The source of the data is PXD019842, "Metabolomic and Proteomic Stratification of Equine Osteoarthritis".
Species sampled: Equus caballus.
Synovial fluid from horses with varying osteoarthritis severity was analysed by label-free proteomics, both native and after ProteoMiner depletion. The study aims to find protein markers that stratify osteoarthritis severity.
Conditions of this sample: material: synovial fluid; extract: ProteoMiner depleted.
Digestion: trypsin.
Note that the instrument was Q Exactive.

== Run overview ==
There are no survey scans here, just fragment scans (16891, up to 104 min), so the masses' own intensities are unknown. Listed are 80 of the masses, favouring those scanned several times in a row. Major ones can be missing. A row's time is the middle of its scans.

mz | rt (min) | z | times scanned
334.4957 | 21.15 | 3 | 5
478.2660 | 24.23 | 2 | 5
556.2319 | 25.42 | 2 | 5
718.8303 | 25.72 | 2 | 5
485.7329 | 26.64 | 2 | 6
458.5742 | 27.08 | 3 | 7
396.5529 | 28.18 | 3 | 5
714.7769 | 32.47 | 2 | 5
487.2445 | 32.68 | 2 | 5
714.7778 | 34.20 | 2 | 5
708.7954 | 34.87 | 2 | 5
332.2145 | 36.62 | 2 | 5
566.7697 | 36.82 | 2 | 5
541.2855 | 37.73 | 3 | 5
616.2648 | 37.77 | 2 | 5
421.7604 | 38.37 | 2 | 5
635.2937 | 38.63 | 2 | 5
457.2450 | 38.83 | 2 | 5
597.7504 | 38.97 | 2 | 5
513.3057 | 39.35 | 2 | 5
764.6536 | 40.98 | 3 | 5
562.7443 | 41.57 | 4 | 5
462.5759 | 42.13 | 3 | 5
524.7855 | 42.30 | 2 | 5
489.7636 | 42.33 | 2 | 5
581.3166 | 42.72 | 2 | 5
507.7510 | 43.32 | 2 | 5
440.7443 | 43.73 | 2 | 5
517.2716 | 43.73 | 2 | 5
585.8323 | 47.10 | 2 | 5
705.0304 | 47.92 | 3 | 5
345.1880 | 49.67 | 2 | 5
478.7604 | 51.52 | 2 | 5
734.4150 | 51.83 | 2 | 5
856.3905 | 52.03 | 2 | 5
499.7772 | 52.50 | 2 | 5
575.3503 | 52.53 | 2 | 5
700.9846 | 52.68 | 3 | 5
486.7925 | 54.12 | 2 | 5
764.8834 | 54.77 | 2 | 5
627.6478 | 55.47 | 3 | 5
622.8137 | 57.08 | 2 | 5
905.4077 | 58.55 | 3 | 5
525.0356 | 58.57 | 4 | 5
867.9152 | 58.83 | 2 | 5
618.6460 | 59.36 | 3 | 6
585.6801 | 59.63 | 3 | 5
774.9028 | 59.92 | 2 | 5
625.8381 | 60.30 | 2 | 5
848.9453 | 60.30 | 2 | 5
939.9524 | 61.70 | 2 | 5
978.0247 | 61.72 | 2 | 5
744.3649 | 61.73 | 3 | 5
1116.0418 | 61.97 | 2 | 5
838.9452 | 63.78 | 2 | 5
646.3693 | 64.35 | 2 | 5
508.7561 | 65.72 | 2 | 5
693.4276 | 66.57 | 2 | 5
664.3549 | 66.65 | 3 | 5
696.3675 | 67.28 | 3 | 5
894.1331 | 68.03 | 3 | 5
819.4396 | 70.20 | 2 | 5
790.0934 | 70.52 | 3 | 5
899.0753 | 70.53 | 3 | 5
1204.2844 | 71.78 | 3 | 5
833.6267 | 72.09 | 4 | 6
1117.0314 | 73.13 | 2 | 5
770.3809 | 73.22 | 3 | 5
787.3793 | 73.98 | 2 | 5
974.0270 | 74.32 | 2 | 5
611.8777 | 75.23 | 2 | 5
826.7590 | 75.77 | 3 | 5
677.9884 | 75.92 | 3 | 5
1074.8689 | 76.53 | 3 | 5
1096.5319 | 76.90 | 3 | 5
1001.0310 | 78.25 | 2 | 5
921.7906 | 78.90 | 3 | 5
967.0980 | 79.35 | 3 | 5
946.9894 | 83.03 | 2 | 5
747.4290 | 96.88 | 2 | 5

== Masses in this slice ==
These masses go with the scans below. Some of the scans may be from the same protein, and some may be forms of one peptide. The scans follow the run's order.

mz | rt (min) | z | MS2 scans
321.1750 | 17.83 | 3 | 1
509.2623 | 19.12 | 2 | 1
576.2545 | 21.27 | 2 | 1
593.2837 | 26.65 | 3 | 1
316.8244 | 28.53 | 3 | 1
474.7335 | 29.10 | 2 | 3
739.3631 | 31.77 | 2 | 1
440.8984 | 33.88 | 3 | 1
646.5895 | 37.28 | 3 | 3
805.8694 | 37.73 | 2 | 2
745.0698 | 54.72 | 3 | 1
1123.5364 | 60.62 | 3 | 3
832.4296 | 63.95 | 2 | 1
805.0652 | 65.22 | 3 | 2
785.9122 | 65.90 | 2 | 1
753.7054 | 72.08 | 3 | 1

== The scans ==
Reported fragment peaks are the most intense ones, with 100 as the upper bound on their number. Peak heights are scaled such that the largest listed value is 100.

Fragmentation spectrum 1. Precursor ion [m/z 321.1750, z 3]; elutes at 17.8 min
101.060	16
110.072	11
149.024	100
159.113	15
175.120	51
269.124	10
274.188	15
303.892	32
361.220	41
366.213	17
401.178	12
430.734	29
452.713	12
Candidate: TERDVSVR (99%)
Protein: AP-2 complex subunit alpha (AP2A1, F7DH20)
Peak annotations:
- y1, 175.120
- y2, 274.188
- y3, 361.220
- y6^2, 366.213
- int ERD, 401.178
- y7^2, 430.734

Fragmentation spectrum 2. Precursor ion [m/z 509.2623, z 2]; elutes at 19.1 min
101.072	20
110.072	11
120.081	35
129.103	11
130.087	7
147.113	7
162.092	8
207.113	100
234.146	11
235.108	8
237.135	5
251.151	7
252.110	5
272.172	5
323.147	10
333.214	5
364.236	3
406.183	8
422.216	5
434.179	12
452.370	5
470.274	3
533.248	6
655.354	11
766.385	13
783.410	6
Candidate: SFQANHVSK (99%)
Protein: Fibulin-7 (FBLN7, F6WD07)
Peak annotations:
- immonium Q, 101.072
- immonium H, 110.072
- immonium F, 120.081
- y1-H2O, 129.103
- y1-NH3, 130.087
- y1, 147.113
- a2, 207.113
- y2, 234.146
- b2, 235.108
- int HV, 237.135
- int NH, 252.110
- int ANH, 323.147
- y3, 333.214
- int ANHV, 422.216
- y4, 470.274
- y6, 655.354
- y7-NH3, 766.385
- y7, 783.410

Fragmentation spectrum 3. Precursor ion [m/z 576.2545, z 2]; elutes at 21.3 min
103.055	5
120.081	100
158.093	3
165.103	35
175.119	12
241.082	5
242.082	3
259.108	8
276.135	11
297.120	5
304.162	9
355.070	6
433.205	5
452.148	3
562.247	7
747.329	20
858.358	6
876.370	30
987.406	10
Candidate: FQEGQEEER (99%)
Protein: Coagulation factor XIII A chain (F13A1, F6UZI2)
Peak annotations:
- immonium F, 120.081
- y1-NH3, 158.093
- y1, 175.119
- b2-NH3, 259.108
- b2, 276.135
- y2, 304.162
- y3, 433.205
- y4, 562.247
- y6, 747.329
- y7-H2O, 858.358
- y7, 876.370
- y8-NH3, 987.406

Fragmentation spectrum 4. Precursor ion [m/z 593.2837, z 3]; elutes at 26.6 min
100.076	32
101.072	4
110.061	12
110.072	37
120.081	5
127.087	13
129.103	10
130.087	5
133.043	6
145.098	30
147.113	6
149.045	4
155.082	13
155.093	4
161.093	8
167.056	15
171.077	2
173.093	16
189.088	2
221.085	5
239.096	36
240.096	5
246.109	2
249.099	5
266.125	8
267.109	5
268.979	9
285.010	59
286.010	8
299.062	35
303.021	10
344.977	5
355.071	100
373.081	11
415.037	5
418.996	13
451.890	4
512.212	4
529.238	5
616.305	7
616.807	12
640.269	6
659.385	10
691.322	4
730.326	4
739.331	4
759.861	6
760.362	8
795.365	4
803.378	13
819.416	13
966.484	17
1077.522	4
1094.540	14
Candidate: ATSGTEHQFC[Carbamidomethyl]GGRLEK (99%)
Protein: Procollagen C-endopeptidase enhancer (PCOLCE, F6WZ69)
Peak annotations:
- immonium Q, 101.072
- immonium H, 110.072
- immonium F, 120.081
- y1-H2O, 129.103
- y1-NH3, 130.087
- immonium C(cam), 133.043
- a2, 145.098
- y1, 147.113
- b2-H2O, 155.082
- b2, 173.093
- int TSG, 246.109
- y10^2, 616.305
- y6, 659.385
- y13^2, 759.861
- y13^2 13C, 760.362
- y14^2, 803.378
- y7, 819.416
- y8, 966.484
- y9-NH3, 1077.522
- y9, 1094.540

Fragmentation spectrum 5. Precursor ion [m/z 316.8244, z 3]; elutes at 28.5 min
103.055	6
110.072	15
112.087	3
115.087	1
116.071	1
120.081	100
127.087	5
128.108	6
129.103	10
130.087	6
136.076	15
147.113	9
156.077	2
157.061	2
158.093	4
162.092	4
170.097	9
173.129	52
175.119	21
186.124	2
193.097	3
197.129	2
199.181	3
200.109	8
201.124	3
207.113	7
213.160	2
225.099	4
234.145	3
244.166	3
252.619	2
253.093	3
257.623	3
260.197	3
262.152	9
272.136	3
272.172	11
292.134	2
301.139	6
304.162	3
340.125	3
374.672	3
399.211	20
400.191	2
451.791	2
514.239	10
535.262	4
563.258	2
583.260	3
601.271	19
Candidate: SLFSDHSR (99%)
Protein: Histamine N-methyltransferase (HNMT, F7ATK9)
Peak annotations:
- immonium H, 110.072
- immonium R-NH3, 112.087
- immonium F, 120.081
- y1-NH3, 158.093
- a2, 173.129
- y1, 175.119
- y3^2, 200.109
- b2, 201.124
- int HS, 225.099
- int DH, 253.093
- y4^2, 257.623
- y2, 262.152
- y5-H2O^2, 292.134
- y5^2, 301.139
- int SDH, 340.125
- y6^2, 374.672
- y3, 399.211
- y4, 514.239
- y5-H2O, 583.260
- y5, 601.271

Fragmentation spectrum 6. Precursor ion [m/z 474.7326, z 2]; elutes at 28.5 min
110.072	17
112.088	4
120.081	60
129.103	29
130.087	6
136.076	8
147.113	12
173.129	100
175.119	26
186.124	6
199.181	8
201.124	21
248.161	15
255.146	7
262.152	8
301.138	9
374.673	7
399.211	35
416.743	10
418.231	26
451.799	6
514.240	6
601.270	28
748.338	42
The same neutral mass as scan 5, at another charge and at about the same time. Recurring here: scan 5's b2, y1, y2, y3, y4, y5, y5^2 and y6^2.
Candidate: SLFSDHSR (99%)
Protein: Histamine N-methyltransferase (HNMT, F7ATK9)
Peak annotations:
- immonium H, 110.072
- immonium R-NH3, 112.088
- immonium F, 120.081
- a2, 173.129
- y1, 175.119
- b2, 201.124
- y2, 262.152
- y5^2, 301.138
- y6^2, 374.673
- y3, 399.211
- y4, 514.240
- y5, 601.270
- y6, 748.338

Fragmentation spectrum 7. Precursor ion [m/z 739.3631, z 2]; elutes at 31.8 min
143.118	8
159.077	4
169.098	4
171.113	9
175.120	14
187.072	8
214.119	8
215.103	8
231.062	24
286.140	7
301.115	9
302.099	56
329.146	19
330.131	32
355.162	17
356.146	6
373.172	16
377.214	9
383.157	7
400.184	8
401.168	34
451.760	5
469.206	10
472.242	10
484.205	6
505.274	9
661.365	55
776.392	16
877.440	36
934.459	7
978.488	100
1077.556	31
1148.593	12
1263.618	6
Candidate: VN[Deamidated]DAVTTDGVQTTR (98%)
Protein: Immmunoglobulin lambda light chain variable region (IGL, A0A0A1E470)
Peak annotations:
- int AV-CO, 143.118
- int DA-CO, 159.077
- int AV, 171.113
- y1, 175.120
- int DA, 187.072
- b2, 215.103
- int N[Deamidated]D, 231.062
- int DAV, 286.140
- int N[Deamidated]DA, 302.099
- b3, 330.131
- a4, 373.172
- y3, 377.214
- b4-H2O, 383.157
- int DGVQ, 400.184
- b4, 401.168
- y4, 505.274
- y6, 661.365
- y7, 776.392
- y8, 877.440
- y9, 978.488
- y10, 1077.556
- y11, 1148.593
- y12, 1263.618

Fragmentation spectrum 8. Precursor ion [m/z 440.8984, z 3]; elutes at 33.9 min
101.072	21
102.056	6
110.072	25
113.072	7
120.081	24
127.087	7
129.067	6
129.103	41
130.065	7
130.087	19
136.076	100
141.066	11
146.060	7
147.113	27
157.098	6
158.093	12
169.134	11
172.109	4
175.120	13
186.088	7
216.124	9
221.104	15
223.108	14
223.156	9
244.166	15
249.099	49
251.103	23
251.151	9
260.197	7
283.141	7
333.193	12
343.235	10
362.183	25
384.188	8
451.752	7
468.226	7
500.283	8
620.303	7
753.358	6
Candidate: no reliable match

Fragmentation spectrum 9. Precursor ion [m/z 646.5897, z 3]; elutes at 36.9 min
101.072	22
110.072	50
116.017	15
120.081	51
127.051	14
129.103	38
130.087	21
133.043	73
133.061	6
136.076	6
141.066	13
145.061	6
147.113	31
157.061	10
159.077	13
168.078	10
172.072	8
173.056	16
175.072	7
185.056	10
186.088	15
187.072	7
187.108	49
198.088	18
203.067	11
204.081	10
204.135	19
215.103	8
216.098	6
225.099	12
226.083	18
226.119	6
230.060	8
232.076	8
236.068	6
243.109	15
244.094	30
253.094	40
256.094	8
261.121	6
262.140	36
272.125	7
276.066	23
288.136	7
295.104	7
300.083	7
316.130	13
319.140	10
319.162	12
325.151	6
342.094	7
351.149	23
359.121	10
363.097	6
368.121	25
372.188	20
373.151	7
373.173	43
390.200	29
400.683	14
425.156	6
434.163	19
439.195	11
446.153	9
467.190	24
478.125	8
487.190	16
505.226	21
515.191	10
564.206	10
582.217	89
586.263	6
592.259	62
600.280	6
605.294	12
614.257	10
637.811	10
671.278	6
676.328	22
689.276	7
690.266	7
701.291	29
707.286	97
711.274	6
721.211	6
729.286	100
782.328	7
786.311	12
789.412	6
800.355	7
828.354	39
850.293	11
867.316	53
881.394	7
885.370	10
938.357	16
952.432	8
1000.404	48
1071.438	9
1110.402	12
Candidate: DVDHDFVGDAC[Carbamidomethyl]DSDQDK (99%)
Protein: Cartilage oligomeric matrix protein (COMP, F6U3D3)
Peak annotations:
- immonium Q, 101.072
- immonium H, 110.072
- immonium F, 120.081
- y1-H2O, 129.103
- y1-NH3, 130.087
- immonium C(cam), 133.043
- int GD-CO, 145.061
- y1, 147.113
- int DA-CO, 159.077
- int GD, 173.056
- int DS-CO, 175.072
- int DS-H2O, 185.056
- int DA, 187.072
- a2, 187.108
- int DS, 203.067
- int AC[Carbamidomethyl]-CO, 204.081
- b2, 215.103
- int DQ-CO, 216.098
- int DH-CO, 225.099
- int AC[Carbamidomethyl], 232.076
- int DQ, 244.094
- int DH, 253.094
- y2, 262.140
- int VGD, 272.125
- int C[Carbamidomethyl]D, 276.066
- int DQD, 359.121
- int C[Carbamidomethyl]DS, 363.097
- int DHD, 368.121
- y3-H2O, 372.188
- y3-NH3, 373.173
- y3, 390.200
- y7-H2O^2, 425.156
- y7^2, 434.163
- a4, 439.195
- int DSDQ, 446.153
- b4, 467.190
- int C[Carbamidomethyl]DSD, 478.125
- y4, 505.226
- int DHDF, 515.191
- b5-H2O, 564.206
- b5, 582.217
- y5, 592.259
- y6-H2O, 689.276
- y6-NH3, 690.266
- a6, 701.291
- y6, 707.286
- b6-H2O, 711.274
- b6, 729.286
- a7, 800.355
- b7, 828.354
- y7-NH3, 850.293
- y7, 867.316
- b8, 885.370
- y8, 938.357
- b9, 1000.404
- b10, 1071.438
- y10, 1110.402

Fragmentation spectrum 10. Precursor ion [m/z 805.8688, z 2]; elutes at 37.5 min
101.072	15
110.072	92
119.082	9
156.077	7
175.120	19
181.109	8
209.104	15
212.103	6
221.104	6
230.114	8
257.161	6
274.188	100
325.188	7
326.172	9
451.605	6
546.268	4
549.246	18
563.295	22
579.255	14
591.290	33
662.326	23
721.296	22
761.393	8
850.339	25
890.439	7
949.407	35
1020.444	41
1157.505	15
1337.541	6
Candidate: [Gln->pyro-Glu]-QLTQHAVEGDC[Carbamidomethyl]DVR (99%)
Protein: Alpha-2-HS-glycoprotein (AHSG, A0A5F5Q0V8)
Peak annotations:
- immonium Q, 101.072
- immonium H, 110.072
- y1, 175.120
- int HA-CO, 181.109
- int HA, 209.104
- int TQ-H2O, 212.103
- int TQ, 230.114
- y2-NH3, 257.161
- y2, 274.188
- b3, 326.172
- y4, 549.246
- a5, 563.295
- y10^2, 579.255
- b5, 591.290
- b6, 662.326
- y6, 721.296
- b7, 761.393
- y7, 850.339
- b8, 890.439
- y8, 949.407
- y9, 1020.444
- y10, 1157.505
- b12, 1337.541

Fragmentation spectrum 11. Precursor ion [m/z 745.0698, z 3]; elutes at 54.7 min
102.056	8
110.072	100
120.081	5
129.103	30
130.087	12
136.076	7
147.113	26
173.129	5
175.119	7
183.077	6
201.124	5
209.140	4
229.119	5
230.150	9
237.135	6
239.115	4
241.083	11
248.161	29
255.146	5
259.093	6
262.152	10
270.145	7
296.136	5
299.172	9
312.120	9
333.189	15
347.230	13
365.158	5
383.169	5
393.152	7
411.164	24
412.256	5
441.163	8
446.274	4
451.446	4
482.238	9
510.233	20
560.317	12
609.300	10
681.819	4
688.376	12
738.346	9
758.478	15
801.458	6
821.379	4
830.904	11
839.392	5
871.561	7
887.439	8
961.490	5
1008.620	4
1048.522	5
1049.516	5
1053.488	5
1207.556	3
Candidate: DGTHVVETVDATHIGQLIVTK (99%)
Protein: Coagulation factor XIII A chain (F13A1, F6UZI2)
Peak annotations:
- immonium E, 102.056
- immonium H, 110.072
- y1-H2O, 129.103
- y1-NH3, 130.087
- y1, 147.113
- int TV-CO, 173.129
- int TV, 201.124
- int HV-CO, 209.140
- int VE, 229.119
- y2-H2O, 230.150
- int HV, 237.135
- int TH, 239.115
- y2, 248.161
- int GTH, 296.136
- int IGQ, 299.172
- y3, 347.230
- a4, 383.169
- b4-H2O, 393.152
- b4, 411.164
- int IGQL, 412.256
- a5, 482.238
- b5, 510.233
- b6, 609.300
- b13^2, 681.819
- b7, 738.346
- y7, 758.478
- b8-H2O, 821.379
- b16^2, 830.904
- b8, 839.392
- y8, 871.561
- b17^2, 887.439
- y9, 1008.620
- b10, 1053.488
- b12-H2O, 1207.556

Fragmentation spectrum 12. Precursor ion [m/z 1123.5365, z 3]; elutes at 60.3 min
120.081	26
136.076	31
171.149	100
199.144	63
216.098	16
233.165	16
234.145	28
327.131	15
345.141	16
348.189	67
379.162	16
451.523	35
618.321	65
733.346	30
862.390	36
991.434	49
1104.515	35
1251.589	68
Candidate: VVTNYFSAHDNNANLQTDIFLEEDGNVNSK (90%)
Protein: Coagulation factor XIII A chain (F13A1, F6UZI2)
Peak annotations:
- immonium F, 120.081
- immonium Y, 136.076
- a2, 171.149
- b2, 199.144
- int TN, 216.098
- y2, 234.145
- int QTD-H2O, 327.131
- int QTD, 345.141
- y3, 348.189
- int TNY, 379.162
- y6, 618.321
- y7, 733.346
- y8, 862.390
- y9, 991.434
- y10, 1104.515
- y11, 1251.589

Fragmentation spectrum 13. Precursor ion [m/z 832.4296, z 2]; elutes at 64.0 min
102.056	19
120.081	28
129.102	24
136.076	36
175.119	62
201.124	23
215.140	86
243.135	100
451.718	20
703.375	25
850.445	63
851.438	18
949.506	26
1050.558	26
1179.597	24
Candidate: LELEETVFLQATDR (90%)
Protein: Adiponectin A (C1QB, F7BUV8)
Peak annotations:
- immonium E, 102.056
- immonium F, 120.081
- y1, 175.119
- int TV, 201.124
- a2, 215.140
- b2, 243.135
- y6, 703.375
- y7, 850.445
- y8, 949.506
- y9, 1050.558
- y10, 1179.597

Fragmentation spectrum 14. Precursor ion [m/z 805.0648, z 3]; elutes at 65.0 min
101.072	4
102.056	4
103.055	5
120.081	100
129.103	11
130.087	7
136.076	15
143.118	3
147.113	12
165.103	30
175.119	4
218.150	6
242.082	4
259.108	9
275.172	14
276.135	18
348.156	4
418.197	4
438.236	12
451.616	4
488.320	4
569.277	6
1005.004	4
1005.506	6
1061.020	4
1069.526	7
Candidate: FQEGQEEERLALETALMYGAK (90%)
Protein: Coagulation factor XIII A chain (F13A1, F6UZI2)
Peak annotations:
- immonium Q, 101.072
- immonium E, 102.056
- immonium F, 120.081
- y1-H2O, 129.103
- y1-NH3, 130.087
- immonium Y, 136.076
- y1, 147.113
- y2, 218.150
- b2-NH3, 259.108
- y3, 275.172
- b2, 276.135
- y4, 438.236
- y5, 569.277
- y18^2, 1005.004
- y18^2 13C, 1005.506
- y19^2, 1069.526

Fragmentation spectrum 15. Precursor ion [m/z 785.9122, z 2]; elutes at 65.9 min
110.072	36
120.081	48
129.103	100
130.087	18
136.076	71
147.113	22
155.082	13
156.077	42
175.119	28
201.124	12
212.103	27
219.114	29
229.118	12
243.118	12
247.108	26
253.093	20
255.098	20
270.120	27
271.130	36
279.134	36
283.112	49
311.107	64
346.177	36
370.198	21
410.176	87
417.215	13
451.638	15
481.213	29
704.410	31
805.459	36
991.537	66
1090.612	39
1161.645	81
Candidate: M[Oxidation]YVAVWTPYGVIR (99%)
Protein: Coagulation factor XIII A chain (F13A1, F6UZI2)
Peak annotations:
- immonium Y, 136.076
- y1, 175.119
- b2-CH4SO, 247.108
- a2, 283.112
- b2, 311.107
- b3-CH4SO, 346.177
- b3, 410.176
- b4-CH4SO, 417.215
- b4, 481.213
- y6, 704.410
- y7, 805.459
- y8, 991.537
- y9, 1090.612
- y10, 1161.645

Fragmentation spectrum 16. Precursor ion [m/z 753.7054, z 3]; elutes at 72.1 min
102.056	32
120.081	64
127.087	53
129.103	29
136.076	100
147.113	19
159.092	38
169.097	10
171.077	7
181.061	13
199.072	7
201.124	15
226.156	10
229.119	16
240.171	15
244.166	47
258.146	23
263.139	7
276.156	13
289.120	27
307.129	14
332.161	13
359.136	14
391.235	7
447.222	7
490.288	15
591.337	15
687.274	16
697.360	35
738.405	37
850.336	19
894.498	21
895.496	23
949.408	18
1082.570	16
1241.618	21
Candidate: WGDAGAEYVVESTGVFTTLEK (99%)
Protein: Glyceraldehyde-3-phosphate dehydrogenase (GAPDH, F6YV40)
Peak annotations:
- immonium E, 102.056
- immonium F, 120.081
- y1-H2O, 129.103
- immonium Y, 136.076
- y1, 147.113
- immonium W, 159.092
- int VE-CO, 201.124
- int VE, 229.119
- y2-H2O, 258.146
- int YV, 263.139
- y2, 276.156
- b3, 359.136
- y4, 490.288
- y5, 591.337
- b7, 687.274
- y6, 738.405
- b8, 850.336
- y8, 894.498
- y8 13C, 895.496
- b9, 949.408
- y10, 1082.570

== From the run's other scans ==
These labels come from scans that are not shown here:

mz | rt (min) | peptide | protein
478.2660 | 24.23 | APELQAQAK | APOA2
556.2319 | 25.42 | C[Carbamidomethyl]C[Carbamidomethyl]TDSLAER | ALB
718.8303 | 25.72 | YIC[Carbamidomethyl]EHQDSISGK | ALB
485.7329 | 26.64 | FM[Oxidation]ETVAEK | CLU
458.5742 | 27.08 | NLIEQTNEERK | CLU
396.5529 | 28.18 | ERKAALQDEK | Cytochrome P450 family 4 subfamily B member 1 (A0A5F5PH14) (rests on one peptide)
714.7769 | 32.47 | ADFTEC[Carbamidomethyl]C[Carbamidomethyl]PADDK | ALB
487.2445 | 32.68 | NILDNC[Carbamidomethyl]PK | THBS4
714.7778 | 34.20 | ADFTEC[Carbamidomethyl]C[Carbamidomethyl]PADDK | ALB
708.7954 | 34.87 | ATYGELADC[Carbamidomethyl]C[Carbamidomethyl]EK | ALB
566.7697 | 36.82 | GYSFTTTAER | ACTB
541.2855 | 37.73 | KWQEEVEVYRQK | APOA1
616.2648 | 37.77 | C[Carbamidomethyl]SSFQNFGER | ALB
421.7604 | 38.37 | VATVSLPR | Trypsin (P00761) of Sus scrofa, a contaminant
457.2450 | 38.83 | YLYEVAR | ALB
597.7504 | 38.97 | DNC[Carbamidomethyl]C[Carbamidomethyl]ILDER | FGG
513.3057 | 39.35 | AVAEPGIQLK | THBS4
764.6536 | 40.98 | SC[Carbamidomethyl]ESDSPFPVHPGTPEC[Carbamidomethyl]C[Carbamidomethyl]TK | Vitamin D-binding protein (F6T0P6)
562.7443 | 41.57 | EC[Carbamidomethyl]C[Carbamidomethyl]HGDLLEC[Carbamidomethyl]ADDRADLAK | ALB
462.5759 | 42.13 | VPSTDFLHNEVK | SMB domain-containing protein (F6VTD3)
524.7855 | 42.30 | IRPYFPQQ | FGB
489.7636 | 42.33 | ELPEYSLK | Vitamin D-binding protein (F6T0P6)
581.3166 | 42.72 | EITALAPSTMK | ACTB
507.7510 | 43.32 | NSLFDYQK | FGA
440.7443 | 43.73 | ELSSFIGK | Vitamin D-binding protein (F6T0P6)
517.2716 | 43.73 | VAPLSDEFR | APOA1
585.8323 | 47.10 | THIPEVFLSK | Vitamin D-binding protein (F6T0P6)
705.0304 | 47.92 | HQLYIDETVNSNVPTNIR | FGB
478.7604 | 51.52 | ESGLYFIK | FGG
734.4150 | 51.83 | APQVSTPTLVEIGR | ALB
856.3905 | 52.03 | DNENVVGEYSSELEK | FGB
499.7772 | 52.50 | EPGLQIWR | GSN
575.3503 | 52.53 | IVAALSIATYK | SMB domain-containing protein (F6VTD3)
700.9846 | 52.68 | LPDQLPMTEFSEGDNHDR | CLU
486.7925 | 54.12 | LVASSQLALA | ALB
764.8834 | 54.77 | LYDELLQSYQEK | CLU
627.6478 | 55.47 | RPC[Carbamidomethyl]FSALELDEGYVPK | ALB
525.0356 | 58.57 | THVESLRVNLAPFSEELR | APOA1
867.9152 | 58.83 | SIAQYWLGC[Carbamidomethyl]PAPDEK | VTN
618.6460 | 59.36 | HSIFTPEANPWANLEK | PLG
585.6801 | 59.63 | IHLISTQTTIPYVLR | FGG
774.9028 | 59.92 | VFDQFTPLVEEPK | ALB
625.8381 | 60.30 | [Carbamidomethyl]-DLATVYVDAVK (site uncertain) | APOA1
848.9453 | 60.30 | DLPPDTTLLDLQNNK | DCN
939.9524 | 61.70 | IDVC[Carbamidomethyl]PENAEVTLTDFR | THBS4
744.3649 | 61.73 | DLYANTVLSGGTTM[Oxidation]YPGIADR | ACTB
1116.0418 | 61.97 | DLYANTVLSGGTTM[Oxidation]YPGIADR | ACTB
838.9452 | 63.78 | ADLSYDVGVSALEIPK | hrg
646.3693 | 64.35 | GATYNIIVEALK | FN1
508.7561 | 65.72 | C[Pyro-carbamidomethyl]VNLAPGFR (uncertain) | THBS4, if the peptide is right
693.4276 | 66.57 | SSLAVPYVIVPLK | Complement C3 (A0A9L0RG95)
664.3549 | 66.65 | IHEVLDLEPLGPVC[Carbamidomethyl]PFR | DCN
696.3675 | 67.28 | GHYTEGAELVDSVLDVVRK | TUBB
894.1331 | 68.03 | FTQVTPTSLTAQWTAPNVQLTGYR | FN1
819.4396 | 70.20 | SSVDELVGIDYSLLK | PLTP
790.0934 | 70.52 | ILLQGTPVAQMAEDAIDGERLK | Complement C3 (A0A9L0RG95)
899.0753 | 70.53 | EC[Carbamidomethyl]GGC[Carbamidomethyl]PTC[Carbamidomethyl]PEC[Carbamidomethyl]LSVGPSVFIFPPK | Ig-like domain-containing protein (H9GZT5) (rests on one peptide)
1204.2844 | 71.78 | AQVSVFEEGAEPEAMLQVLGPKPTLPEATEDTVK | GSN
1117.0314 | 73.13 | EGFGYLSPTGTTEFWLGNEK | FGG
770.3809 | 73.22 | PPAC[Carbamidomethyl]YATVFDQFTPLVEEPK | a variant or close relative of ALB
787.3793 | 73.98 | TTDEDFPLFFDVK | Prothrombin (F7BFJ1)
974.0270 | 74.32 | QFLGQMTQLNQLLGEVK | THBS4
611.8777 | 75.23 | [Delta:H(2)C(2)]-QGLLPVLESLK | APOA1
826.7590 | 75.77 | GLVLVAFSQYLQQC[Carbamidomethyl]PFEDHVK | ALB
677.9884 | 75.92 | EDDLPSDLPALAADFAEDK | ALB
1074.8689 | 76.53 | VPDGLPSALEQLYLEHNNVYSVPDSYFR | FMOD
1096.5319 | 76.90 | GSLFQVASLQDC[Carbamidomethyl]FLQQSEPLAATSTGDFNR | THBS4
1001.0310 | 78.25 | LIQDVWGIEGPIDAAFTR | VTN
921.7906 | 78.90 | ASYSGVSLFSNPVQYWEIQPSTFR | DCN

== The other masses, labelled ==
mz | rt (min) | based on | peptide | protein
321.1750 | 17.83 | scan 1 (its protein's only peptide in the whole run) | TERDVSVR | AP2A1 (rests on one peptide)
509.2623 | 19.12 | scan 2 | SFQANHVSK | FBLN7
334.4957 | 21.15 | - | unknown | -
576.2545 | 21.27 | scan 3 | FQEGQEEER | F13A1
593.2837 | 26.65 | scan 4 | ATSGTEHQFC[Carbamidomethyl]GGRLEK | PCOLCE
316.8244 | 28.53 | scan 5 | SLFSDHSR | HNMT
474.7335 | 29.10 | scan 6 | SLFSDHSR | HNMT
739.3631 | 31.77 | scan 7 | VN[Deamidated]DAVTTDGVQTTR | IGL
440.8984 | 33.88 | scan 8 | unknown | -
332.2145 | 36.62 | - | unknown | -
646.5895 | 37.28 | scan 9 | DVDHDFVGDAC[Carbamidomethyl]DSDQDK | COMP
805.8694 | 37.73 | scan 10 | [Gln->pyro-Glu]-QLTQHAVEGDC[Carbamidomethyl]DVR | AHSG
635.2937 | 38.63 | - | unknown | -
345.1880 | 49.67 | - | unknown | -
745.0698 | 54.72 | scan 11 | DGTHVVETVDATHIGQLIVTK | F13A1
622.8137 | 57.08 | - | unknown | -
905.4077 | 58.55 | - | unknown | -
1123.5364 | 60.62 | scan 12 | VVTNYFSAHDNNANLQTDIFLEEDGNVNSK | F13A1
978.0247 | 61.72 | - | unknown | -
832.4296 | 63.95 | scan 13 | LELEETVFLQATDR | C1QB
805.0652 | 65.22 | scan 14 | FQEGQEEERLALETALMYGAK | F13A1
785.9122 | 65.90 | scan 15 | M[Oxidation]YVAVWTPYGVIR | F13A1
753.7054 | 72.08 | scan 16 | WGDAGAEYVVESTGVFTTLEK | GAPDH
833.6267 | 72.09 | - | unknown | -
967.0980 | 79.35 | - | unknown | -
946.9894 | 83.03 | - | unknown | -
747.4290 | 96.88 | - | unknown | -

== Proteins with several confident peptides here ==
- Scans 3, 11, 12, 14 and 15: 5 peptides of Coagulation factor XIII A chain (F13A1, F6UZI2). These scans cover residues 160-172, 335-364, 448-468 and 484-504 of its 732 residues.